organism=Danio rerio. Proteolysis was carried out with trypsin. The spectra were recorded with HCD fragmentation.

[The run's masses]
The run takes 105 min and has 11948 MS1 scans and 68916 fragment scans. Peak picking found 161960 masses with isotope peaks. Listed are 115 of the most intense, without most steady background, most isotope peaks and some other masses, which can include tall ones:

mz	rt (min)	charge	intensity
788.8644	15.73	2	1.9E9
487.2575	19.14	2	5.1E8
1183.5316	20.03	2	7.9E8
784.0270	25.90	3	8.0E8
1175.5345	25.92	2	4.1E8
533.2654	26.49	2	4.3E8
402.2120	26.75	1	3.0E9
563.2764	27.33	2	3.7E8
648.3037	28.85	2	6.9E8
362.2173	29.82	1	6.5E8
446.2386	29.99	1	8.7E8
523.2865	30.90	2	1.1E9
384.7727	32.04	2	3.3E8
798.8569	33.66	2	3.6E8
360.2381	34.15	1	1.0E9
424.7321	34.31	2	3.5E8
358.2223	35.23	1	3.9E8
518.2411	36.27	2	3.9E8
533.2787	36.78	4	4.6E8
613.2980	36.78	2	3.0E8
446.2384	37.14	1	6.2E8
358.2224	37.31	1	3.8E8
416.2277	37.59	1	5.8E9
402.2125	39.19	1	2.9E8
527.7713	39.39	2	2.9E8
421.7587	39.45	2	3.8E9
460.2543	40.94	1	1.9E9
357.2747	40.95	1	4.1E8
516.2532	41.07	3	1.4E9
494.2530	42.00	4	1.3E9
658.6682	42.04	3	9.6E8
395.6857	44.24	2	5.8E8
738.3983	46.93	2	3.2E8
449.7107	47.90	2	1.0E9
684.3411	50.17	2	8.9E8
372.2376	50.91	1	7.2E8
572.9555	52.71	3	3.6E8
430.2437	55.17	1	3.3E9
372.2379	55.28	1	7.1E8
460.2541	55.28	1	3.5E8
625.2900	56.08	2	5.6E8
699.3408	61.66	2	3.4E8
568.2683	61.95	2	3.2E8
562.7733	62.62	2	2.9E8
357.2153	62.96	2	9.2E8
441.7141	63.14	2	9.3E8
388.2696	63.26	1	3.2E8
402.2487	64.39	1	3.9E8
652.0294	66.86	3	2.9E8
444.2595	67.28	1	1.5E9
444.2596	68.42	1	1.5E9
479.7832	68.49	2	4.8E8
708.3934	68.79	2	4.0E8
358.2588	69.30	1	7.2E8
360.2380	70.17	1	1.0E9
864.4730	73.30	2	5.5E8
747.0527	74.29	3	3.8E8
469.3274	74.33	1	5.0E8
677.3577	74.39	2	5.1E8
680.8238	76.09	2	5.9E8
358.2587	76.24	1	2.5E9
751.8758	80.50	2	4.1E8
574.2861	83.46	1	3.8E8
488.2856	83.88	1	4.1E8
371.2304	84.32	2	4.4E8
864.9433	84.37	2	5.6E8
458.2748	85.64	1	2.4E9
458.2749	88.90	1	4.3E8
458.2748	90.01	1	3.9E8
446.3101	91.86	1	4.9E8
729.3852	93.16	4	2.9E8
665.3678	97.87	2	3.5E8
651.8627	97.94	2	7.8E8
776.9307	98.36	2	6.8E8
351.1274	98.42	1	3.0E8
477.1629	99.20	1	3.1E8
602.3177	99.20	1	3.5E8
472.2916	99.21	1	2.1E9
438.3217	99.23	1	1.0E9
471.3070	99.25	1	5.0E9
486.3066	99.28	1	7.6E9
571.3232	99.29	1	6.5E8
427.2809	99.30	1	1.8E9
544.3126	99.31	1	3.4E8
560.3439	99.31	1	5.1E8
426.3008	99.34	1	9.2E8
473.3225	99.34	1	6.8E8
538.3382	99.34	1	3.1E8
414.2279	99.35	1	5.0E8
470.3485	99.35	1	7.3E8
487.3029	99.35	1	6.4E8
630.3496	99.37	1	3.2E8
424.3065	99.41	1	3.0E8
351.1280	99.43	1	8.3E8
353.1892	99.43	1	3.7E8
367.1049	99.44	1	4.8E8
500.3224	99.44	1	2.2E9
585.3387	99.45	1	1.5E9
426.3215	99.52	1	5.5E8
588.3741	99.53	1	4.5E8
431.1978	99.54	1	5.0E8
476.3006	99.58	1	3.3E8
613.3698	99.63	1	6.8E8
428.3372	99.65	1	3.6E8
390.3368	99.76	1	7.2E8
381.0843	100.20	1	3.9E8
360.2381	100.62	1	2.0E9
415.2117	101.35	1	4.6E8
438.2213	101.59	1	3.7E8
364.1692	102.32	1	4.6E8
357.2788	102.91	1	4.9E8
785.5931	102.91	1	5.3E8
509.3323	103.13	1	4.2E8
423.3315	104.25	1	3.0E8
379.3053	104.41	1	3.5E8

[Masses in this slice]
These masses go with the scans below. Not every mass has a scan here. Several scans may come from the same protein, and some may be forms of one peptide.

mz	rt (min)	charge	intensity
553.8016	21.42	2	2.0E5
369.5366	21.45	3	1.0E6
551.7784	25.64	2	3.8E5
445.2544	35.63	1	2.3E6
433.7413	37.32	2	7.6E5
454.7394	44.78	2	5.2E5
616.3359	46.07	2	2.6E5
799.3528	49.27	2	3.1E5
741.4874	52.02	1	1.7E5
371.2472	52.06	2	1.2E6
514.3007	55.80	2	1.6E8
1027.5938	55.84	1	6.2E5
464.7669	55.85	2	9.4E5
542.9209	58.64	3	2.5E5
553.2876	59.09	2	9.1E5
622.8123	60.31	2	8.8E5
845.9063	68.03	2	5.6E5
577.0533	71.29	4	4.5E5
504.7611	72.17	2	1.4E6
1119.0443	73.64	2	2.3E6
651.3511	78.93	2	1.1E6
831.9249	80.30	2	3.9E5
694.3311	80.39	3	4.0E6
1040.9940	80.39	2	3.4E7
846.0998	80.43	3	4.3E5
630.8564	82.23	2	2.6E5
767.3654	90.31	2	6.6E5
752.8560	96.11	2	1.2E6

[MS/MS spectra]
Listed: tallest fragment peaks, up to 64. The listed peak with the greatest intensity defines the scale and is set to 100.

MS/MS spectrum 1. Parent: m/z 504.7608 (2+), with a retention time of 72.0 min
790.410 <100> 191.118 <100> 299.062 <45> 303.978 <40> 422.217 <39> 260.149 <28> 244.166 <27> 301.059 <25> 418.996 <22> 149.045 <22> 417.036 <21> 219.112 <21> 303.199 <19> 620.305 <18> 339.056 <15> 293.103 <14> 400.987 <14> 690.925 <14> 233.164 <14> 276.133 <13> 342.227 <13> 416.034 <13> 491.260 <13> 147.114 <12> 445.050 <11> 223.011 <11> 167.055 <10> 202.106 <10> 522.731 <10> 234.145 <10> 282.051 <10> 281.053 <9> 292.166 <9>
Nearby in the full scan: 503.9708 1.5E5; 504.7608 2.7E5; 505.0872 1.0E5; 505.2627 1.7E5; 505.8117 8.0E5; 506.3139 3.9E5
ID: AFGLEWASK 0.99
Protein: aldose reductase (akr1b1.1, Q6IQU1)
Assigned peaks:
790.410 <100>(y7+) 191.118 <100>(a2+) 299.062 <45>(unknown) 303.978 <40>(unknown) 422.217 <39>(unknown) 260.149 <28>(unknown) 244.166 <27>(unknown) 301.059 <25>(unknown) 418.996 <22>(unknown) 149.045 <22>(unknown) 417.036 <21>(unknown) 219.112 <21>(b2+) 303.199 <19>(unknown) 620.305 <18>(y5+) 339.056 <15>(unknown) 293.103 <14>(unknown) 400.987 <14>(unknown) 690.925 <14>(unknown) 233.164 <14>(unknown) 276.133 <13>(b3+) 342.227 <13>(unknown) 416.034 <13>(unknown) 491.260 <13>(y4+) 147.114 <12>(y1+) 445.050 <11>(unknown) 223.011 <11>(unknown) 167.055 <10>(unknown) 202.106 <10>(unknown) 522.731 <10>(unknown) 234.145 <10>(y2+) 282.051 <10>(unknown) 281.053 <9>(unknown) 292.166 <9>(unknown)

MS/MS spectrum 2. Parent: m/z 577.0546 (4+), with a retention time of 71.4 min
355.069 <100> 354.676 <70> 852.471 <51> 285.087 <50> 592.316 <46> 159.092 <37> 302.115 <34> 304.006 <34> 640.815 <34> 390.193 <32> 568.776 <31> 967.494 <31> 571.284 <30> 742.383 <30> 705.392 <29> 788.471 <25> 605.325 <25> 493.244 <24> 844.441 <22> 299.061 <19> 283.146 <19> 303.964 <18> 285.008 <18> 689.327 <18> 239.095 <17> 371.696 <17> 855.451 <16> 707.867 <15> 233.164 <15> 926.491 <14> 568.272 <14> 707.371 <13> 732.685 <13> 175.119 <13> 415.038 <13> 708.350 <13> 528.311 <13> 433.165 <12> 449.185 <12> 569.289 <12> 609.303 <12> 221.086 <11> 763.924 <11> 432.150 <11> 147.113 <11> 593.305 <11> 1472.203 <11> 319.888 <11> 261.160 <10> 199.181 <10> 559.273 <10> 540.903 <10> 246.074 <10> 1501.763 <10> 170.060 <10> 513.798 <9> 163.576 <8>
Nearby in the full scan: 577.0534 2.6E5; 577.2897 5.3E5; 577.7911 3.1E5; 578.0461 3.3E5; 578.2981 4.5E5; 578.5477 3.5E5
ID: RVDAEHALSSVDVAIHSETLR 0.90
Protein: Mitochondrial proton/calcium exchanger protein (letm1, Q1LY46)
Assigned peaks:
355.069 <100>(unknown) 354.676 <70>(b6++) 852.471 <51>(unknown) 285.087 <50>(unknown) 592.316 <46>(unknown) 159.092 <37>(unknown) 302.115 <34>(unknown) 304.006 <34>(unknown) 640.815 <34>(b12++) 390.193 <32>(b7++) 568.776 <31>(unknown) 967.494 <31>(unknown) 571.284 <30>(b5+) 742.383 <30>(y6+) 705.392 <29>(unknown) 788.471 <25>(unknown) 605.325 <25>(y5+) 493.244 <24>(unknown) 844.441 <22>(unknown) 299.061 <19>(unknown) 283.146 <19>(unknown) 303.964 <18>(unknown) 285.008 <18>(unknown) 689.327 <18>(unknown) 239.095 <17>(unknown) 371.696 <17>(y6++) 855.451 <16>(unknown) 707.867 <15>(y13++ 13C) 233.164 <15>(unknown) 926.491 <14>(unknown) 568.272 <14>(unknown) 707.371 <13>(y13++) 732.685 <13>(unknown) 175.119 <13>(y1+) 415.038 <13>(unknown) 708.350 <13>(b6+) 528.311 <13>(unknown) 433.165 <12>(unknown) 449.185 <12>(unknown) 569.289 <12>(unknown) 609.303 <12>(unknown) 221.086 <11>(unknown) 763.924 <11>(unknown) 432.150 <11>(unknown) 147.113 <11>(unknown) 593.305 <11>(unknown) 1472.203 <11>(unknown) 319.888 <11>(unknown) 261.160 <10>(unknown) 199.181 <10>(unknown) 559.273 <10>(unknown) 540.903 <10>(unknown) 246.074 <10>(unknown) 1501.763 <10>(unknown) 170.060 <10>(unknown) 513.798 <9>(unknown) 163.576 <8>(unknown)
Likely co-fragmented peptide: WDFIVM(+15.99)QAK (2+), giving y1+ 147.113, b2+ 302.115, b3+ 449.185, y4+ 493.244, y5+ 592.316, y6+ 705.392, y8+ 967.494

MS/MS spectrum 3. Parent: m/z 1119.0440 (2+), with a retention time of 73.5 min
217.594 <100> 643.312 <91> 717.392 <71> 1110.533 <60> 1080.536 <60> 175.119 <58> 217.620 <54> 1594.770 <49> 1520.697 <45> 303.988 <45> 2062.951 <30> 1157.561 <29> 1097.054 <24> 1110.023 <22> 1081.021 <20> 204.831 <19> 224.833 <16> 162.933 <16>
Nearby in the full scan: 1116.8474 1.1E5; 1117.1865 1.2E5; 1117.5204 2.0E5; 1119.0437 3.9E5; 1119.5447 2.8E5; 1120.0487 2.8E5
ID: RGTGGVDTAAVGDTFDISNLDR 0.60
Protein: Creatine kinase S-type, mitochondrial (ckmt2a, A0A0R4IFJ7), if the peptide is right
Assigned peaks:
217.594 <100>(unknown) 643.312 <91>(b7+) 717.392 <71>(y6+) 1110.533 <60>(precursor-NH3++) 1080.536 <60>(y9+) 175.119 <58>(y1+) 217.620 <54>(unknown) 1594.770 <49>(y15+) 1520.697 <45>(b16+) 303.988 <45>(unknown) 2062.951 <30>(b21+) 1157.561 <29>(b13+) 1097.054 <24>(unknown) 1110.023 <22>(precursor-H2O++) 1081.021 <20>(unknown) 204.831 <19>(unknown) 224.833 <16>(unknown) 162.933 <16>(unknown)

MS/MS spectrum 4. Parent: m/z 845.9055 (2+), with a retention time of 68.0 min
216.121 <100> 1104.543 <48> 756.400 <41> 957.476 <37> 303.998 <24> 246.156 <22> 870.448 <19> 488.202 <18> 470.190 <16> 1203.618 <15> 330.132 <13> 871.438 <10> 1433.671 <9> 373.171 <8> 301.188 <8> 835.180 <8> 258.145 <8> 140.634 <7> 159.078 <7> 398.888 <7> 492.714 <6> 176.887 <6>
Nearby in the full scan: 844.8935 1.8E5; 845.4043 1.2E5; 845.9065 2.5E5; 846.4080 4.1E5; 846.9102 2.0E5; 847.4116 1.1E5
ID: SAVDDVFSNPANIDAR 0.99
Protein: Phosphatase, orphan 2 (phospho2, A9JRB9)
Assigned peaks:
216.121 <100>(unknown) 1104.543 <48>(y10+) 756.400 <41>(y7+) 957.476 <37>(y9+) 303.998 <24>(unknown) 246.156 <22>(y2+) 870.448 <19>(y8+) 488.202 <18>(b5+) 470.190 <16>(b5-H2O+) 1203.618 <15>(y11+) 330.132 <13>(internal-VDD) 871.438 <10>(unknown) 1433.671 <9>(y13+) 373.171 <8>(b4+) 301.188 <8>(unknown) 835.180 <8>(unknown) 258.145 <8>(b3+) 140.634 <7>(unknown) 159.078 <7>(b2+) 398.888 <7>(unknown) 492.714 <6>(unknown) 176.887 <6>(unknown)

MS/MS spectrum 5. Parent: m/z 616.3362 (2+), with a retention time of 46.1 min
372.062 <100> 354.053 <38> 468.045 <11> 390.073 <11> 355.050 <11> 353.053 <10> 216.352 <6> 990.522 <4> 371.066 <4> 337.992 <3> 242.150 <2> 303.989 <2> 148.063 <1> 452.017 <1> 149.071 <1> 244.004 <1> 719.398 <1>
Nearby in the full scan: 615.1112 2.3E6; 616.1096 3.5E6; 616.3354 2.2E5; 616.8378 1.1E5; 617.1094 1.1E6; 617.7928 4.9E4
ID: LQAAELSSSGLR 0.60
Protein: Homer protein homolog 2 isoform X1 (homer2, A0AC58HTI7), if the peptide is right
Assigned peaks:
372.062 <100>(unknown) 354.053 <38>(unknown) 468.045 <11>(unknown) 390.073 <11>(unknown) 355.050 <11>(unknown) 353.053 <10>(unknown) 216.352 <6>(unknown) 990.522 <4>(y10+) 371.066 <4>(unknown) 337.992 <3>(unknown) 242.150 <2>(b2+) 303.989 <2>(unknown) 148.063 <1>(unknown) 452.017 <1>(unknown) 149.071 <1>(unknown) 244.004 <1>(unknown) 719.398 <1>(y7+)

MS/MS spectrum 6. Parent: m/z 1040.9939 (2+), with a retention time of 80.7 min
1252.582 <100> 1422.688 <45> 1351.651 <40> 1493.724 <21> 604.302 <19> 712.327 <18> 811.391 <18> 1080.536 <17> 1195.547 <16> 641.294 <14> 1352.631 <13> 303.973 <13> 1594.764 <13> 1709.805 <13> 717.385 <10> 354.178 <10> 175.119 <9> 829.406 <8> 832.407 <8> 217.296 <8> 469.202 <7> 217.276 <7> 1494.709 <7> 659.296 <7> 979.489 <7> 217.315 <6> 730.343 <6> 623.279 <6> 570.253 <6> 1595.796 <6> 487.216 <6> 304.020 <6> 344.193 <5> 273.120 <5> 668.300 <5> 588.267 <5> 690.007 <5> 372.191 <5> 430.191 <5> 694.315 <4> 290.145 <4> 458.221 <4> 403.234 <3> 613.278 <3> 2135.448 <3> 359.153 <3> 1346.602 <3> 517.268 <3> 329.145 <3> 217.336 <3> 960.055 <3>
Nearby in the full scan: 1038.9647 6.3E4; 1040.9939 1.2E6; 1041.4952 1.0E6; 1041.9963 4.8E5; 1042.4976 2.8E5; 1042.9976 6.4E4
ID: GTGGVDTAAVGDTFDISNLDR 0.99
Protein: Creatine kinase S-type, mitochondrial (ckmt2a, A0A0R4IFJ7)
Assigned peaks:
1252.582 <100>(y11+) 1422.688 <45>(y13+) 1351.651 <40>(y12+) 1493.724 <21>(y14+) 604.302 <19>(y5+) 712.327 <18>(b9-H2O+) 811.391 <18>(b10-H2O+) 1080.536 <17>(y9+) 1195.547 <16>(y10+) 641.294 <14>(b8-H2O+) 1352.631 <13>(unknown) 303.973 <13>(unknown) 1594.764 <13>(y15+) 1709.805 <13>(y16+) 717.385 <10>(y6+) 354.178 <10>(b5-H2O+) 175.119 <9>(y1+) 829.406 <8>(b10+) 832.407 <8>(y7+) 217.296 <8>(unknown) 469.202 <7>(b6-H2O+) 217.276 <7>(unknown) 1494.709 <7>(unknown) 659.296 <7>(b8+) 979.489 <7>(y8+) 217.315 <6>(unknown) 730.343 <6>(b9+) 623.279 <6>(unknown) 570.253 <6>(b7-H2O+) 1595.796 <6>(unknown) 487.216 <6>(b6+) 304.020 <6>(unknown) 344.193 <5>(a5+) 273.120 <5>(b4+) 668.300 <5>(unknown) 588.267 <5>(b7+) 690.007 <5>(unknown) 372.191 <5>(b5+) 430.191 <5>(internal-DISN) 694.315 <4>(unknown) 290.145 <4>(y2+) 458.221 <4>(unknown) 403.234 <3>(y3+) 613.278 <3>(unknown) 2135.448 <3>(unknown) 359.153 <3>(unknown) 1346.602 <3>(b15-H2O+) 517.268 <3>(y4+) 329.145 <3>(internal-GGVD) 217.336 <3>(unknown) 960.055 <3>(unknown)

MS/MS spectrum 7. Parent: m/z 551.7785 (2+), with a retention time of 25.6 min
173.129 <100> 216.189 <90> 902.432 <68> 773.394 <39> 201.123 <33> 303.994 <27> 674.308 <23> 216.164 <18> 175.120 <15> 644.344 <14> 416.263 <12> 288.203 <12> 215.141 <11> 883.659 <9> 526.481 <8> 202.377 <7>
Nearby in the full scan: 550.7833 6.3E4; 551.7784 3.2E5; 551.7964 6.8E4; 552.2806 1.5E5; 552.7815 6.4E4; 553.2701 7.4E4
ID: SLEENNQLR 0.99
Protein: Homer protein homolog 2 isoform X1 (homer2, A0AC58HTI7)
Assigned peaks:
173.129 <100>(a2+) 216.189 <90>(unknown) 902.432 <68>(y7+) 773.394 <39>(y6+) 201.123 <33>(b2+) 303.994 <27>(unknown) 674.308 <23>(unknown) 216.164 <18>(unknown) 175.120 <15>(y1+) 644.344 <14>(y5+) 416.263 <12>(y3+) 288.203 <12>(y2+) 215.141 <11>(unknown) 883.659 <9>(unknown) 526.481 <8>(unknown) 202.377 <7>(unknown)

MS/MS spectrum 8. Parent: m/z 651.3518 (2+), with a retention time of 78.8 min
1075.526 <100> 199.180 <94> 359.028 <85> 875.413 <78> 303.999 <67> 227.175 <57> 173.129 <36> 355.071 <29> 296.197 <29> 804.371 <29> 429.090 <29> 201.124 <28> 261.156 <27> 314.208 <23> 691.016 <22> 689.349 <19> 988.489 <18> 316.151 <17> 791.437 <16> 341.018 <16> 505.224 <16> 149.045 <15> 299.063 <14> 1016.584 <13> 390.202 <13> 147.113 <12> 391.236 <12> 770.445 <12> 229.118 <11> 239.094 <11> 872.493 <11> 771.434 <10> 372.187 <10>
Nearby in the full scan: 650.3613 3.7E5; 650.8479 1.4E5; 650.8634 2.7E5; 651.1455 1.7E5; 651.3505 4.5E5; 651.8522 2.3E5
ID: LLSIADALDENK 0.99
Protein: Mitochondrial proton/calcium exchanger protein (letm1, Q1LY46)
Assigned peaks:
1075.526 <100>(y10+) 199.180 <94>(a2+) 359.028 <85>(unknown) 875.413 <78>(y8+) 303.999 <67>(unknown) 227.175 <57>(b2+) 173.129 <36>(internal-LS-CO) 355.071 <29>(unknown) 296.197 <29>(b3-H2O+) 804.371 <29>(y7+) 429.090 <29>(unknown) 201.124 <28>(internal-LS) 261.156 <27>(y2+) 314.208 <23>(b3+) 691.016 <22>(unknown) 689.349 <19>(y6+) 988.489 <18>(y9+) 316.151 <17>(unknown) 791.437 <16>(unknown) 341.018 <16>(unknown) 505.224 <16>(y4+) 149.045 <15>(unknown) 299.063 <14>(unknown) 1016.584 <13>(unknown) 390.202 <13>(y3+) 147.113 <12>(y1+) 391.236 <12>(unknown) 770.445 <12>(unknown) 229.118 <11>(internal-LD) 239.094 <11>(unknown) 872.493 <11>(unknown) 771.434 <10>(unknown) 372.187 <10>(y3-H2O+)

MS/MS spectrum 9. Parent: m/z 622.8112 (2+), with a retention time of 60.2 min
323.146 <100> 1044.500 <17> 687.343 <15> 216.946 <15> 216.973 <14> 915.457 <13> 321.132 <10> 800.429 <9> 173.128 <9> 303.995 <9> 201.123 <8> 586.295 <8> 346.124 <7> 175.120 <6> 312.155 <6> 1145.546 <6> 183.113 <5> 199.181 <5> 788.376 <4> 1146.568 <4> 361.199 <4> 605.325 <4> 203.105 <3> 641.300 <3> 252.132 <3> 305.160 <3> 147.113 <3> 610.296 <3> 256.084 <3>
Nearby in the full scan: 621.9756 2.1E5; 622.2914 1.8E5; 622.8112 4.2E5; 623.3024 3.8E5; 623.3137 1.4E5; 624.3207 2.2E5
ID: VTEDITTFYR 0.99
Protein: Tetraspanin (cd9a, E9QBC5)
Assigned peaks:
323.146 <100>(unknown) 1044.500 <17>(y8+) 687.343 <15>(y5+) 216.946 <15>(unknown) 216.973 <14>(unknown) 915.457 <13>(y7+) 321.132 <10>(unknown) 800.429 <9>(y6+) 173.128 <9>(a2+) 303.995 <9>(unknown) 201.123 <8>(b2+) 586.295 <8>(y4+) 346.124 <7>(internal-TED) 175.120 <6>(y1+) 312.155 <6>(b3-H2O+) 1145.546 <6>(y9+) 183.113 <5>(b2-H2O+) 199.181 <5>(unknown) 788.376 <4>(unknown) 1146.568 <4>(unknown) 361.199 <4>(unknown) 605.325 <4>(unknown) 203.105 <3>(unknown) 641.300 <3>(unknown) 252.132 <3>(unknown) 305.160 <3>(unknown) 147.113 <3>(unknown) 610.296 <3>(unknown) 256.084 <3>(unknown)

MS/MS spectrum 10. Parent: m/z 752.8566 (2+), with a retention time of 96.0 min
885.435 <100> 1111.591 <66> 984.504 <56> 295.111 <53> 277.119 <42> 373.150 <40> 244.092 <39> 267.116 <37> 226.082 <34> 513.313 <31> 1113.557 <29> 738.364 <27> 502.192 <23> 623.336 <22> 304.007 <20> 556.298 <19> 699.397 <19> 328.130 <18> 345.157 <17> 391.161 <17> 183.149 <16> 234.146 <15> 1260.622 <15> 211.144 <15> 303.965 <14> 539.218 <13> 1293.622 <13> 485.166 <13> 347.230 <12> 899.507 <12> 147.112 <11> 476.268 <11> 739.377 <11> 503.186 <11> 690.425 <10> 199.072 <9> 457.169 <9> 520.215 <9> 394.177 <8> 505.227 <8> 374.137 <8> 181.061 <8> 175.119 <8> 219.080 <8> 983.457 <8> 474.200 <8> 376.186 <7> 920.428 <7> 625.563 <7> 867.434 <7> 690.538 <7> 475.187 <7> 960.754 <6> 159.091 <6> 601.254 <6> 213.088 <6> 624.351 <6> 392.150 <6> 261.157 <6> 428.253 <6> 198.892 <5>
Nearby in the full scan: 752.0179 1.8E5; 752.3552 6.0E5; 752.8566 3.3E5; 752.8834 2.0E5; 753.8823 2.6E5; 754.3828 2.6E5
ID: ENFEVFDFELSK with an M+1 precursor 0.99
Protein: aldose reductase (akr1b1.1, Q6IQU1)
Assigned peaks:
885.435 <100>(y7+) 1111.591 <66>(unknown) 984.504 <56>(y8+) 295.111 <53>(unknown) 277.119 <42>(internal-FE) 373.150 <40>(b3-H2O+) 244.092 <39>(b2+) 267.116 <37>(unknown) 226.082 <34>(b2-H2O+) 513.313 <31>(unknown) 1113.557 <29>(y9+) 738.364 <27>(y6+) 502.192 <23>(b4-H2O+) 623.336 <22>(y5+) 304.007 <20>(unknown) 556.298 <19>(unknown) 699.397 <19>(unknown) 328.130 <18>(unknown) 345.157 <17>(unknown) 391.161 <17>(b3+) 183.149 <16>(unknown) 234.146 <15>(y2+) 1260.622 <15>(y10+) 211.144 <15>(unknown) 303.965 <14>(unknown) 539.218 <13>(unknown) 1293.622 <13>(unknown) 485.166 <13>(unknown) 347.230 <12>(y3+) 899.507 <12>(unknown) 147.112 <11>(y1+) 476.268 <11>(y4+) 739.377 <11>(unknown) 503.186 <11>(b4-NH3+) 690.425 <10>(unknown) 199.072 <9>(unknown) 457.169 <9>(unknown) 520.215 <9>(unknown) 394.177 <8>(unknown) 505.227 <8>(internal-DFEL) 374.137 <8>(b3-NH3+) 181.061 <8>(unknown) 175.119 <8>(unknown) 219.080 <8>(unknown) 983.457 <8>(unknown) 474.200 <8>(unknown) 376.186 <7>(internal-FEV) 920.428 <7>(unknown) 625.563 <7>(unknown) 867.434 <7>(y7-H2O+) 690.538 <7>(unknown) 475.187 <7>(unknown) 960.754 <6>(unknown) 159.091 <6>(unknown) 601.254 <6>(b5-H2O+) 213.088 <6>(unknown) 624.351 <6>(unknown) 392.150 <6>(unknown) 261.157 <6>(unknown) 428.253 <6>(unknown) 198.892 <5>(unknown)

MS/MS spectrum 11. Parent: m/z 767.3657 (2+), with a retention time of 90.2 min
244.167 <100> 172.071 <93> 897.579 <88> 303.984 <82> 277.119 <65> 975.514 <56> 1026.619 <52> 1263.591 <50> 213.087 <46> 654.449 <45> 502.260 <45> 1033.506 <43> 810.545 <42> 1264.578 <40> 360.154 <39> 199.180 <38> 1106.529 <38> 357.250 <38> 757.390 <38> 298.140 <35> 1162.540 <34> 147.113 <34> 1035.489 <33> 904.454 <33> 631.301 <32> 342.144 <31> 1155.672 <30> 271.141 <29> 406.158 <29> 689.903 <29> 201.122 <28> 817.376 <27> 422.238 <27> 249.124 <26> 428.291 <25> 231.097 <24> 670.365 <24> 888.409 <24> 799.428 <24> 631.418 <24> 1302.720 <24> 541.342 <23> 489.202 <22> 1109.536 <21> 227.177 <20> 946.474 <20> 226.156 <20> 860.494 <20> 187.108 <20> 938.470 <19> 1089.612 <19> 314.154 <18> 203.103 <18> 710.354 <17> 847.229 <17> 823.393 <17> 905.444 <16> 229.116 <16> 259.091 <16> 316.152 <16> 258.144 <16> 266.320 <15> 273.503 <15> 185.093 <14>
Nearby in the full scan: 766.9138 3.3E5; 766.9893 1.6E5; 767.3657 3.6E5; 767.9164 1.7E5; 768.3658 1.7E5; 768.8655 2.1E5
ID: GNVTEEFSTFFQK 0.99
Protein: Mitochondrial proton/calcium exchanger protein (letm1, Q1LY46)
Assigned peaks:
244.167 <100>(unknown) 172.071 <93>(b2+) 897.579 <88>(unknown) 303.984 <82>(unknown) 277.119 <65>(unknown) 975.514 <56>(unknown) 1026.619 <52>(unknown) 1263.591 <50>(y10+) 213.087 <46>(unknown) 654.449 <45>(unknown) 502.260 <45>(unknown) 1033.506 <43>(y8+) 810.545 <42>(unknown) 1264.578 <40>(unknown) 360.154 <39>(unknown) 199.180 <38>(unknown) 1106.529 <38>(unknown) 357.250 <38>(unknown) 757.390 <38>(y6+) 298.140 <35>(unknown) 1162.540 <34>(y9+) 147.113 <34>(y1+) 1035.489 <33>(unknown) 904.454 <33>(y7+) 631.301 <32>(unknown) 342.144 <31>(unknown) 1155.672 <30>(unknown) 271.141 <29>(b3+) 406.158 <29>(unknown) 689.903 <29>(unknown) 201.122 <28>(unknown) 817.376 <27>(unknown) 422.238 <27>(y3+) 249.124 <26>(unknown) 428.291 <25>(unknown) 231.097 <24>(unknown) 670.365 <24>(y5+) 888.409 <24>(unknown) 799.428 <24>(unknown) 631.418 <24>(unknown) 1302.720 <24>(unknown) 541.342 <23>(unknown) 489.202 <22>(unknown) 1109.536 <21>(unknown) 227.177 <20>(unknown) 946.474 <20>(unknown) 226.156 <20>(unknown) 860.494 <20>(unknown) 187.108 <20>(unknown) 938.470 <19>(unknown) 1089.612 <19>(unknown) 314.154 <18>(unknown) 203.103 <18>(unknown) 710.354 <17>(unknown) 847.229 <17>(unknown) 823.393 <17>(unknown) 905.444 <16>(unknown) 229.116 <16>(unknown) 259.091 <16>(unknown) 316.152 <16>(unknown) 258.144 <16>(y2-NH3+) 266.320 <15>(unknown) 273.503 <15>(unknown) 185.093 <14>(unknown)
Likely co-fragmented peptide: ETFEESGVLLALPK (2+), giving b2+ 231.097, y2+ 244.167, y3+ 357.250, y8+ 810.545, y9+ 897.579, y10+ 1026.619

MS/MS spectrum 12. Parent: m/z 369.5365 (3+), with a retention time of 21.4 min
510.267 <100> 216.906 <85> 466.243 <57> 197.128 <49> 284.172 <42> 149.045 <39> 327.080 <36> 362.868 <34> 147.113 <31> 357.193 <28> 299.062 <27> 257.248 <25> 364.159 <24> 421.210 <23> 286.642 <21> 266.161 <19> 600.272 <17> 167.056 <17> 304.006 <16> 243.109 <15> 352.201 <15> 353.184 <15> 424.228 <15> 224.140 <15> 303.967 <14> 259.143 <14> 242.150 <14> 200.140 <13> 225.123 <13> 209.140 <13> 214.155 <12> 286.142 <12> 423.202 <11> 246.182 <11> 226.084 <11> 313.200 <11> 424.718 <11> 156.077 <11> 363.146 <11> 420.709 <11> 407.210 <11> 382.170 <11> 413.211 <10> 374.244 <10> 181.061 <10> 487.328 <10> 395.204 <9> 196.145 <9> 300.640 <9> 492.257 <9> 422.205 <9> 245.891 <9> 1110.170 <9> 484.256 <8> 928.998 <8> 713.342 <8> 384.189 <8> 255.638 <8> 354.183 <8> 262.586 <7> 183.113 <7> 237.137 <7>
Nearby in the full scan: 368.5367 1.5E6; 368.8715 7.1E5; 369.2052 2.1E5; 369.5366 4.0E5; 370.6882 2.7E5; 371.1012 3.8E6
ID: QIQNIPEHK 0.99
Protein: Mitochondrial proton/calcium exchanger protein (letm1, Q1LY46)
Assigned peaks:
510.267 <100>(y4+) 216.906 <85>(unknown) 466.243 <57>(b4-H2O+) 197.128 <49>(unknown) 284.172 <42>(y2+) 149.045 <39>(unknown) 327.080 <36>(unknown) 362.868 <34>(unknown) 147.113 <31>(y1+) 357.193 <28>(unknown) 299.062 <27>(unknown) 257.248 <25>(unknown) 364.159 <24>(internal-PEH) 421.210 <23>(unknown) 286.642 <21>(unknown) 266.161 <19>(y2-H2O+) 600.272 <17>(unknown) 167.056 <17>(unknown) 304.006 <16>(unknown) 243.109 <15>(unknown) 352.201 <15>(b3-H2O+) 353.184 <15>(b3-NH3+) 424.228 <15>(y7-H2O++) 224.140 <15>(b2-H2O+) 303.967 <14>(unknown) 259.143 <14>(unknown) 242.150 <14>(b2+) 200.140 <13>(unknown) 225.123 <13>(b2-NH3+) 209.140 <13>(unknown) 214.155 <12>(a2+) 286.142 <12>(unknown) 423.202 <11>(unknown) 246.182 <11>(unknown) 226.084 <11>(unknown) 313.200 <11>(unknown) 424.718 <11>(y7-NH3++) 156.077 <11>(unknown) 363.146 <11>(unknown) 420.709 <11>(unknown) 407.210 <11>(unknown) 382.170 <11>(unknown) 413.211 <10>(y3+) 374.244 <10>(unknown) 181.061 <10>(unknown) 487.328 <10>(unknown) 395.204 <9>(y3-H2O+) 196.145 <9>(unknown) 300.640 <9>(unknown) 492.257 <9>(y4-H2O+) 422.205 <9>(unknown) 245.891 <9>(unknown) 1110.170 <9>(unknown) 484.256 <8>(b4+) 928.998 <8>(unknown) 713.342 <8>(unknown) 384.189 <8>(unknown) 255.638 <8>(y4++) 354.183 <8>(unknown) 262.586 <7>(unknown) 183.113 <7>(unknown) 237.137 <7>(unknown)

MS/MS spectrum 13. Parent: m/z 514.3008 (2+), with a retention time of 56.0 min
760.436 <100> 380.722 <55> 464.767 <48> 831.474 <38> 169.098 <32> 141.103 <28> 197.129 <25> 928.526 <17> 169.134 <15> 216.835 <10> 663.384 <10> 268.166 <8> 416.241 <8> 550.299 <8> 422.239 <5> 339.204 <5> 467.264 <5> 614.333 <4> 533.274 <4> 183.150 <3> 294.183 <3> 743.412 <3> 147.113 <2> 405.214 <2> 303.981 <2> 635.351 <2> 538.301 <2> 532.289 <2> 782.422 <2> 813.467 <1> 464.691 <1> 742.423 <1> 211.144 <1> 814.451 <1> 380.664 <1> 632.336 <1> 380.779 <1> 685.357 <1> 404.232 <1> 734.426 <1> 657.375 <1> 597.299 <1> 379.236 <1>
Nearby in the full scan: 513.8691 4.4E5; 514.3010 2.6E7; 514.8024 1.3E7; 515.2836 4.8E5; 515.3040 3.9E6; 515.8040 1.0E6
ID: VPAPLQQFK 0.99
Protein: Creatine kinase S-type, mitochondrial (ckmt2a, A0A0R4IFJ7)
Assigned peaks:
760.436 <100>(y6+) 380.722 <55>(y6++) 464.767 <48>(y8++) 831.474 <38>(y7+) 169.098 <32>(internal-PA) 141.103 <28>(internal-PA-CO) 197.129 <25>(b2+) 928.526 <17>(y8+) 169.134 <15>(a2+) 216.835 <10>(unknown) 663.384 <10>(y5+) 268.166 <8>(b3+) 416.241 <8>(y7++) 550.299 <8>(y4+) 422.239 <5>(y3+) 339.204 <5>(internal-PLQ) 467.264 <5>(internal-PLQQ) 614.333 <4>(internal-PLQQF) 533.274 <4>(y4-NH3+) 183.150 <3>(internal-PL-CO) 294.183 <3>(y2+) 743.412 <3>(y6-NH3+) 147.113 <2>(y1+) 405.214 <2>(y3-NH3+) 303.981 <2>(unknown) 635.351 <2>(internal-PAPLQQ) 538.301 <2>(unknown) 532.289 <2>(y4-H2O+) 782.422 <2>(unknown) 813.467 <1>(unknown) 464.691 <1>(unknown) 742.423 <1>(unknown) 211.144 <1>(internal-PL) 814.451 <1>(y7-NH3+) 380.664 <1>(unknown) 632.336 <1>(unknown) 380.779 <1>(unknown) 685.357 <1>(unknown) 404.232 <1>(y3-H2O+) 734.426 <1>(b7+) 657.375 <1>(unknown) 597.299 <1>(unknown) 379.236 <1>(internal-PAPL)

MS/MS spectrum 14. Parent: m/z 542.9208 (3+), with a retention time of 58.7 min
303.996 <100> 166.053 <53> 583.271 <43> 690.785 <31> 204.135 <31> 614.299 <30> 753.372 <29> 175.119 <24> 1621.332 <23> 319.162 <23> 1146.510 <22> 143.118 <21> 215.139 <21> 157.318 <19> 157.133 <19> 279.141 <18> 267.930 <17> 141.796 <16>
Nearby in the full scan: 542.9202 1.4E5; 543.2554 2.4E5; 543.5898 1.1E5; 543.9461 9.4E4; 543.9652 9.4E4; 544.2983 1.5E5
ID: FHTVEMEGLTYDGK 0.90
Protein: Nucleophosmin (npm1b, A0A8M2BKD3)
Assigned peaks:
303.996 <100>(unknown) 166.053 <53>(unknown) 583.271 <43>(y5+) 690.785 <31>(unknown) 204.135 <31>(y2+) 614.299 <30>(b5+) 753.372 <29>(y7+) 175.119 <24>(unknown) 1621.332 <23>(unknown) 319.162 <23>(y3+) 1146.510 <22>(unknown) 143.118 <21>(unknown) 215.139 <21>(unknown) 157.318 <19>(unknown) 157.133 <19>(unknown) 279.141 <18>(unknown) 267.930 <17>(unknown) 141.796 <16>(unknown)

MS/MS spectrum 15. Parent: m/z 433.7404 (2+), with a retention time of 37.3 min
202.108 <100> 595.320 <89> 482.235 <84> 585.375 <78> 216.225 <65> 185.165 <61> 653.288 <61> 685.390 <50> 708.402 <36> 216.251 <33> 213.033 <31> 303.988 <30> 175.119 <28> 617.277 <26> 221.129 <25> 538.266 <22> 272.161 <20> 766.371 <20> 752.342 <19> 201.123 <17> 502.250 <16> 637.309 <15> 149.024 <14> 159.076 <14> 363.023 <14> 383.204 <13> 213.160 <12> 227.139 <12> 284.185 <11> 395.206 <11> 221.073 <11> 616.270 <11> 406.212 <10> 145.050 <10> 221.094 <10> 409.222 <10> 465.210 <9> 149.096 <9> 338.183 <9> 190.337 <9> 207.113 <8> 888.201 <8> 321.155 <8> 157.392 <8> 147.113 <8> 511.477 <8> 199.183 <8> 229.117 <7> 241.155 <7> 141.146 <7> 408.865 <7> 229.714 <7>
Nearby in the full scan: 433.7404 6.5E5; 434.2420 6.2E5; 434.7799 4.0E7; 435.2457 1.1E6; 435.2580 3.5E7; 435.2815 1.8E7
ID: SAILSGYR 0.99
Protein: aldose reductase (akr1b1.1, Q6IQU1)
Assigned peaks:
202.108 <100>(unknown) 595.320 <89>(y5+) 482.235 <84>(y4+) 585.375 <78>(unknown) 216.225 <65>(unknown) 185.165 <61>(unknown) 653.288 <61>(unknown) 685.390 <50>(unknown) 708.402 <36>(y6+) 216.251 <33>(unknown) 213.033 <31>(unknown) 303.988 <30>(unknown) 175.119 <28>(y1+) 617.277 <26>(unknown) 221.129 <25>(unknown) 538.266 <22>(unknown) 272.161 <20>(b3+) 766.371 <20>(unknown) 752.342 <19>(unknown) 201.123 <17>(unknown) 502.250 <16>(unknown) 637.309 <15>(unknown) 149.024 <14>(unknown) 159.076 <14>(b2+) 363.023 <14>(unknown) 383.204 <13>(unknown) 213.160 <12>(unknown) 227.139 <12>(unknown) 284.185 <11>(unknown) 395.206 <11>(y3+) 221.073 <11>(unknown) 616.270 <11>(unknown) 406.212 <10>(unknown) 145.050 <10>(unknown) 221.094 <10>(unknown) 409.222 <10>(unknown) 465.210 <9>(y4-NH3+) 149.096 <9>(unknown) 338.183 <9>(y2+) 190.337 <9>(unknown) 207.113 <8>(unknown) 888.201 <8>(unknown) 321.155 <8>(y2-NH3+) 157.392 <8>(unknown) 147.113 <8>(unknown) 511.477 <8>(unknown) 199.183 <8>(unknown) 229.117 <7>(unknown) 241.155 <7>(unknown) 141.146 <7>(unknown) 408.865 <7>(unknown) 229.714 <7>(unknown)

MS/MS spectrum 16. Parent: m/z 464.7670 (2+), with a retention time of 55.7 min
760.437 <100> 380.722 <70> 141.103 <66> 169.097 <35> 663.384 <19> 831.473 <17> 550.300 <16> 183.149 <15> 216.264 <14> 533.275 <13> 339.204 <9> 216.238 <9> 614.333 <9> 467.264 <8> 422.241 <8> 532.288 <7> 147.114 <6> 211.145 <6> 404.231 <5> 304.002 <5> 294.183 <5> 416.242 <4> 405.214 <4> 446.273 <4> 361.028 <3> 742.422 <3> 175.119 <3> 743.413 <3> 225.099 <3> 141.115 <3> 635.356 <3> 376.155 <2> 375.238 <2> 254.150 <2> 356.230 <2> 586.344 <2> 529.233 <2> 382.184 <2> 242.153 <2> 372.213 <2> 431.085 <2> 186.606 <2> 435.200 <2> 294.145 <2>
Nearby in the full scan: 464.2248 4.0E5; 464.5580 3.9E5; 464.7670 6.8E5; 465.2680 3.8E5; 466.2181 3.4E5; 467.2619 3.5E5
Against scan 13, the neutral mass is about 99.07 Da lighter. Shared peaks include that scan's y2+, y3+, y4+, y5+, y6+, y6++, y7+ and y7++. Moved by the same mass: scan 13's b3+ to 169.097 (b2+ here), b7+ to 635.356 (b6+ here).
ID: PAPLQQFK 0.99
Protein: Creatine kinase S-type, mitochondrial (ckmt2a, A0A0R4IFJ7)
Assigned peaks:
760.437 <100>(y6+) 380.722 <70>(y6++) 141.103 <66>(a2+) 169.097 <35>(b2+) 663.384 <19>(y5+) 831.473 <17>(y7+) 550.300 <16>(y4+) 183.149 <15>(internal-PL-CO) 216.264 <14>(unknown) 533.275 <13>(y4-NH3+) 339.204 <9>(internal-PLQ) 216.238 <9>(unknown) 614.333 <9>(internal-PLQQF) 467.264 <8>(internal-PLQQ) 422.241 <8>(y3+) 532.288 <7>(y4-H2O+) 147.114 <6>(y1+) 211.145 <6>(internal-PL) 404.231 <5>(y3-H2O+) 304.002 <5>(unknown) 294.183 <5>(y2+) 416.242 <4>(y7++) 405.214 <4>(y3-NH3+) 446.273 <4>(unknown) 361.028 <3>(unknown) 742.422 <3>(unknown) 175.119 <3>(unknown) 743.413 <3>(y6-NH3+) 225.099 <3>(unknown) 141.115 <3>(unknown) 635.356 <3>(b6+) 376.155 <2>(unknown) 375.238 <2>(unknown) 254.150 <2>(unknown) 356.230 <2>(unknown) 586.344 <2>(unknown) 529.233 <2>(unknown) 382.184 <2>(unknown) 242.153 <2>(unknown) 372.213 <2>(y6-NH3++) 431.085 <2>(unknown) 186.606 <2>(unknown) 435.200 <2>(unknown) 294.145 <2>(unknown)

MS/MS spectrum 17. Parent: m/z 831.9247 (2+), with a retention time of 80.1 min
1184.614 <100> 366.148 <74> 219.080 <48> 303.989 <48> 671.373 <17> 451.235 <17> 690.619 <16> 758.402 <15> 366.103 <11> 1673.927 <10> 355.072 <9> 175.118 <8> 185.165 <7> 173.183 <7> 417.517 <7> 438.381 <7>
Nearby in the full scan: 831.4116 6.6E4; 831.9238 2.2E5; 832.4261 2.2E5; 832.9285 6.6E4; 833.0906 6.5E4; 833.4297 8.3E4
ID: AM(+15.99)FLPDTLSPADQLK 0.90
Protein: Mitochondrial proton/calcium exchanger protein (letm1, Q1LY46)
Assigned peaks:
1184.614 <100>(y11+) 366.148 <74>(b3+) 219.080 <48>(b2+) 303.989 <48>(unknown) 671.373 <17>(y6+) 451.235 <17>(unknown) 690.619 <16>(unknown) 758.402 <15>(y7+) 366.103 <11>(unknown) 1673.927 <10>(unknown) 355.072 <9>(unknown) 175.118 <8>(unknown) 185.165 <7>(unknown) 173.183 <7>(unknown) 417.517 <7>(unknown) 438.381 <7>(unknown)

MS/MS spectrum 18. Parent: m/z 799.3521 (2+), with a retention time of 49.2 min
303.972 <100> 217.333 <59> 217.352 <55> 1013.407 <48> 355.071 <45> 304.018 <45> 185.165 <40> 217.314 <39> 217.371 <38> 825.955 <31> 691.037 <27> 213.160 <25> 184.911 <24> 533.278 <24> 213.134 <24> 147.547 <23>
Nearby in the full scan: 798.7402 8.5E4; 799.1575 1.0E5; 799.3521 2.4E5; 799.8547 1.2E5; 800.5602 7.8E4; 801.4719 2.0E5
ID: VLNEEC(+57.02)DQNWYK 0.60
Protein: Growth factor receptor-bound protein 2 (grb2b, Q6PC73), if the peptide is right
Assigned peaks:
303.972 <100>(unknown) 217.333 <59>(unknown) 217.352 <55>(unknown) 1013.407 <48>(y7+) 355.071 <45>(unknown) 304.018 <45>(unknown) 185.165 <40>(a2+) 217.314 <39>(unknown) 217.371 <38>(unknown) 825.955 <31>(unknown) 691.037 <27>(unknown) 213.160 <25>(b2+) 184.911 <24>(unknown) 533.278 <24>(unknown) 213.134 <24>(unknown) 147.547 <23>(unknown)

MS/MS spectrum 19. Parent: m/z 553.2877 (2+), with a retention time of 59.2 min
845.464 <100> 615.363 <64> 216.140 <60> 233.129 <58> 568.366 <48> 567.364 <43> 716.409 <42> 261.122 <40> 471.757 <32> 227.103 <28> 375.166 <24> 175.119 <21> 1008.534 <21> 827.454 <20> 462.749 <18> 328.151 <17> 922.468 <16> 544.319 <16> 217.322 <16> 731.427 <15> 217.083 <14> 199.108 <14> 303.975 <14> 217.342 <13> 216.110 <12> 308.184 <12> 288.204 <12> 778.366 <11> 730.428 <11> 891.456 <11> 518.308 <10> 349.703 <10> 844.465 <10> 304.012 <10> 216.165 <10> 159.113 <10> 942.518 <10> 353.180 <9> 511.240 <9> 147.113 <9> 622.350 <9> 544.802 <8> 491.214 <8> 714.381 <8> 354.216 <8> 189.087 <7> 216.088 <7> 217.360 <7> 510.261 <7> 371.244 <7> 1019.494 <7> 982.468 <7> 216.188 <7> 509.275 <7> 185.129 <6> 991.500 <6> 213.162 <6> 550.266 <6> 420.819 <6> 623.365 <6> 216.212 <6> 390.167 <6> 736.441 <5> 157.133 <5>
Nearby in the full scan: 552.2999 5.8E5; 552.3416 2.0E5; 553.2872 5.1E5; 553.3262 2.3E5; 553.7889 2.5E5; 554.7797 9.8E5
ID: YPETPPFVR 0.99
Protein: a variant or close relative of Ubiquitin-conjugating enzyme E2 variant 2 (ube2v2, Q6PEH5)
Assigned peaks:
845.464 <100>(y7+) 615.363 <64>(y5+) 216.140 <60>(unknown) 233.129 <58>(a2+) 568.366 <48>(unknown) 567.364 <43>(unknown) 716.409 <42>(y6+) 261.122 <40>(b2+) 471.757 <32>(y8++) 227.103 <28>(internal-PE) 375.166 <24>(unknown) 175.119 <21>(y1+) 1008.534 <21>(unknown) 827.454 <20>(unknown) 462.749 <18>(y8-H2O++) 328.151 <17>(internal-PET) 922.468 <16>(unknown) 544.319 <16>(unknown) 217.322 <16>(unknown) 731.427 <15>(unknown) 217.083 <14>(unknown) 199.108 <14>(internal-TP) 303.975 <14>(unknown) 217.342 <13>(unknown) 216.110 <12>(unknown) 308.184 <12>(y5++) 288.204 <12>(unknown) 778.366 <11>(unknown) 730.428 <11>(unknown) 891.456 <11>(unknown) 518.308 <10>(y4+) 349.703 <10>(y6-H2O++) 844.465 <10>(unknown) 304.012 <10>(unknown) 216.165 <10>(unknown) 159.113 <10>(unknown) 942.518 <10>(y8+) 353.180 <9>(unknown) 511.240 <9>(unknown) 147.113 <9>(unknown) 622.350 <9>(unknown) 544.802 <8>(unknown) 491.214 <8>(b4+) 714.381 <8>(unknown) 354.216 <8>(unknown) 189.087 <7>(unknown) 216.088 <7>(unknown) 217.360 <7>(unknown) 510.261 <7>(unknown) 371.244 <7>(unknown) 1019.494 <7>(unknown) 982.468 <7>(unknown) 216.188 <7>(unknown) 509.275 <7>(unknown) 185.129 <6>(unknown) 991.500 <6>(unknown) 213.162 <6>(unknown) 550.266 <6>(unknown) 420.819 <6>(unknown) 623.365 <6>(unknown) 216.212 <6>(unknown) 390.167 <6>(b3+) 736.441 <5>(unknown) 157.133 <5>(unknown)

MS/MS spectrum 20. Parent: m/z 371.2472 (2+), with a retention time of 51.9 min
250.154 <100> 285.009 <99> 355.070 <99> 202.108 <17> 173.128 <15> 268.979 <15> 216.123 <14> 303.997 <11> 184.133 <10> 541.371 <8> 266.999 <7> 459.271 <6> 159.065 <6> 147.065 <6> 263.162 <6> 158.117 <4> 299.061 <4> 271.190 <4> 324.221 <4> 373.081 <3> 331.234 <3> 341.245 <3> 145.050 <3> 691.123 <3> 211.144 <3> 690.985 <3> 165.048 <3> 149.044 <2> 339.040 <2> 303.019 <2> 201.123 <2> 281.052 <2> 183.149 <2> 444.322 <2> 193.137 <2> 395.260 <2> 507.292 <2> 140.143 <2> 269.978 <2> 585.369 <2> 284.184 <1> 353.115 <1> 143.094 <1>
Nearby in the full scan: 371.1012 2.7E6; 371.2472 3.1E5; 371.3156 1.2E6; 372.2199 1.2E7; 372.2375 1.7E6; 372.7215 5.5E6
ID: SIPILAK 0.85
Protein: Ubiquitin-conjugating enzyme E2 variant 2 (ube2v2, Q6PEH5)
Assigned peaks:
250.154 <100>(unknown) 285.009 <99>(unknown) 355.070 <99>(unknown) 202.108 <17>(unknown) 173.128 <15>(a2+) 268.979 <15>(unknown) 216.123 <14>(unknown) 303.997 <11>(unknown) 184.133 <10>(unknown) 541.371 <8>(y5+) 266.999 <7>(unknown) 459.271 <6>(unknown) 159.065 <6>(unknown) 147.065 <6>(unknown) 263.162 <6>(unknown) 158.117 <4>(unknown) 299.061 <4>(unknown) 271.190 <4>(y5++) 324.221 <4>(unknown) 373.081 <3>(unknown) 331.234 <3>(y3+) 341.245 <3>(unknown) 145.050 <3>(unknown) 691.123 <3>(unknown) 211.144 <3>(unknown) 690.985 <3>(unknown) 165.048 <3>(unknown) 149.044 <2>(unknown) 339.040 <2>(unknown) 303.019 <2>(unknown) 201.123 <2>(b2+) 281.052 <2>(unknown) 183.149 <2>(unknown) 444.322 <2>(y4+) 193.137 <2>(unknown) 395.260 <2>(unknown) 507.292 <2>(unknown) 140.143 <2>(unknown) 269.978 <2>(unknown) 585.369 <2>(unknown) 284.184 <1>(unknown) 353.115 <1>(unknown) 143.094 <1>(unknown)

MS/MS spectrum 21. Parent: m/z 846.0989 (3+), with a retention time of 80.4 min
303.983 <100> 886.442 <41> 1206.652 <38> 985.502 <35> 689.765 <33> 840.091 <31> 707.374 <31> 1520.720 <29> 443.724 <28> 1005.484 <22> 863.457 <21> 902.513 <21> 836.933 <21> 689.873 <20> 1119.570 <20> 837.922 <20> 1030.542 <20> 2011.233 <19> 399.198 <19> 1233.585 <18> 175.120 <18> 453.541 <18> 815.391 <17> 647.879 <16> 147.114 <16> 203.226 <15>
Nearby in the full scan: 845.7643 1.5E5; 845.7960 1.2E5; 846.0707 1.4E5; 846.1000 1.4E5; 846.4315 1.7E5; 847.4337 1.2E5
ID: RGTGGVDTAAVGDTFDISNLDRLGK with an M+1 precursor 0.90
Protein: Creatine kinase S-type, mitochondrial (ckmt2a, A0A0R4IFJ7)
Assigned peaks:
303.983 <100>(unknown) 886.442 <41>(b10+) 1206.652 <38>(unknown) 985.502 <35>(b11+) 689.765 <33>(unknown) 840.091 <31>(precursor-NH3+++) 707.374 <31>(unknown) 1520.720 <29>(b16+) 443.724 <28>(b10++) 1005.484 <22>(unknown) 863.457 <21>(unknown) 902.513 <21>(y8+) 836.933 <21>(unknown) 689.873 <20>(y12++) 1119.570 <20>(unknown) 837.922 <20>(unknown) 1030.542 <20>(unknown) 2011.233 <19>(unknown) 399.198 <19>(b9-H2O++) 1233.585 <18>(unknown) 175.120 <18>(unknown) 453.541 <18>(unknown) 815.391 <17>(b9+) 647.879 <16>(unknown) 147.114 <16>(y1+) 203.226 <15>(unknown)

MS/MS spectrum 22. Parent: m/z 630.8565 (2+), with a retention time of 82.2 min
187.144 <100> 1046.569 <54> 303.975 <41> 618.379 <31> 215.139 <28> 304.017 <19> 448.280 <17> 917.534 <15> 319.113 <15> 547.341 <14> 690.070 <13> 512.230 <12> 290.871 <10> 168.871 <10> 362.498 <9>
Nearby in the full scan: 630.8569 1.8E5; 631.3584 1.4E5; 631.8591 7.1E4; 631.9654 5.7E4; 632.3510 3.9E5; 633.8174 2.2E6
ID: TIEDAIAVLSTK 0.90
Protein: Coiled-coil domain-containing protein 124 (ccdc124, Q6PHE8)
Assigned peaks:
187.144 <100>(a2+) 1046.569 <54>(y10+) 303.975 <41>(unknown) 618.379 <31>(y6+) 215.139 <28>(b2+) 304.017 <19>(unknown) 448.280 <17>(y4+) 917.534 <15>(y9+) 319.113 <15>(unknown) 547.341 <14>(y5+) 690.070 <13>(unknown) 512.230 <12>(b5-H2O+) 290.871 <10>(unknown) 168.871 <10>(unknown) 362.498 <9>(unknown)

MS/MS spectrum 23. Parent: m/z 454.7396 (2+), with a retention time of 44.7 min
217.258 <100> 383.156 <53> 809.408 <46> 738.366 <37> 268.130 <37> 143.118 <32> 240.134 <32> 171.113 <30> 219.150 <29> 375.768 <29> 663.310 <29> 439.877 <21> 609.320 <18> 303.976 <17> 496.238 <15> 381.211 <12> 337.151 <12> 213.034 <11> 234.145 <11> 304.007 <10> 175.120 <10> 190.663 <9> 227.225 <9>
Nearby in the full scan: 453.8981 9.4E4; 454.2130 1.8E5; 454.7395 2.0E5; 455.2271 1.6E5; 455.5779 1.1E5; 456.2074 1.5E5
ID: VAELDFSK 0.99
Protein: Mitochondrial proton/calcium exchanger protein (letm1, Q1LY46)
Assigned peaks:
217.258 <100>(unknown) 383.156 <53>(unknown) 809.408 <46>(y7+) 738.366 <37>(y6+) 268.130 <37>(unknown) 143.118 <32>(a2+) 240.134 <32>(unknown) 171.113 <30>(b2+) 219.150 <29>(unknown) 375.768 <29>(unknown) 663.310 <29>(unknown) 439.877 <21>(unknown) 609.320 <18>(y5+) 303.976 <17>(unknown) 496.238 <15>(y4+) 381.211 <12>(y3+) 337.151 <12>(unknown) 213.034 <11>(unknown) 234.145 <11>(y2+) 304.007 <10>(unknown) 175.120 <10>(unknown) 190.663 <9>(unknown) 227.225 <9>(unknown)

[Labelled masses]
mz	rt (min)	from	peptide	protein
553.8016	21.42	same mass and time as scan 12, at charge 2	QIQNIPEHK	letm1
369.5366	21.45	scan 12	QIQNIPEHK	letm1
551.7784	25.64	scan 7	SLEENNQLR	homer2
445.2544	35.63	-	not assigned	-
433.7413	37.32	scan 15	SAILSGYR	akr1b1.1
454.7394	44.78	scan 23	VAELDFSK	letm1
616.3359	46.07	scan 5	LQAAELSSSGLR (uncertain)	homer2, if the peptide is right
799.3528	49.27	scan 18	VLNEEC(+57.02)DQNWYK (uncertain)	grb2b, if the peptide is right
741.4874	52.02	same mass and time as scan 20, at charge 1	SIPILAK	ube2v2
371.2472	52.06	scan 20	SIPILAK	ube2v2
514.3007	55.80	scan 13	VPAPLQQFK	ckmt2a
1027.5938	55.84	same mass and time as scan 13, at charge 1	VPAPLQQFK	ckmt2a
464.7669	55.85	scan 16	PAPLQQFK	ckmt2a
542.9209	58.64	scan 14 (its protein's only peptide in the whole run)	FHTVEMEGLTYDGK	npm1b (rests on one peptide)
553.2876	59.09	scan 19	YPETPPFVR	a variant or close relative of ube2v2
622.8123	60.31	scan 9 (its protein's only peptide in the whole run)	VTEDITTFYR	cd9a (rests on one peptide)
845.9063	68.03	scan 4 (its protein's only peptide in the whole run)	SAVDDVFSNPANIDAR	phospho2 (rests on one peptide)
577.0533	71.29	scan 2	RVDAEHALSSVDVAIHSETLR	letm1
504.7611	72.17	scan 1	AFGLEWASK	akr1b1.1
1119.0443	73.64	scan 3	RGTGGVDTAAVGDTFDISNLDR (uncertain)	ckmt2a, if the peptide is right
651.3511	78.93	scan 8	LLSIADALDENK	letm1
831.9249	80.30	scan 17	AM(+15.99)FLPDTLSPADQLK	letm1
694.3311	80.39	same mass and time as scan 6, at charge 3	GTGGVDTAAVGDTFDISNLDR	ckmt2a
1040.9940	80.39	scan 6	GTGGVDTAAVGDTFDISNLDR	ckmt2a
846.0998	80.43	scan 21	RGTGGVDTAAVGDTFDISNLDRLGK with an M+1 precursor	ckmt2a
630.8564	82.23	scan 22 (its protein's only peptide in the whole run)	TIEDAIAVLSTK	ccdc124 (rests on one peptide)
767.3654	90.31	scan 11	GNVTEEFSTFFQK	letm1
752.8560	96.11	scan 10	ENFEVFDFELSK with an M+1 precursor	akr1b1.1

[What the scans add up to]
- Scans 1, 10 and 15: 3 peptides of aldose reductase (akr1b1.1, Q6IQU1). These scans cover residues 33-40, 271-282 and 297-305 of its 315 residues.
- Scans 2, 8, 11, 12, 17 and 23: 6 peptides of Mitochondrial proton/calcium exchanger protein (letm1, Q1LY46). These scans cover residues 287-299, 427-441, 459-466, 521-541 and 676-696 of its 757 residues.
- Scans 6, 13, 16 and 21: 4 peptides of Creatine kinase S-type, mitochondrial (ckmt2a, A0A0R4IFJ7). These scans cover residues 353-377 and 408-416 of its 417 residues. Scan 3 may belong here too.
- Scans 19 and 20: 2 peptides of Ubiquitin-conjugating enzyme E2 variant 2 (ube2v2, Q6PEH5) or of its close relatives.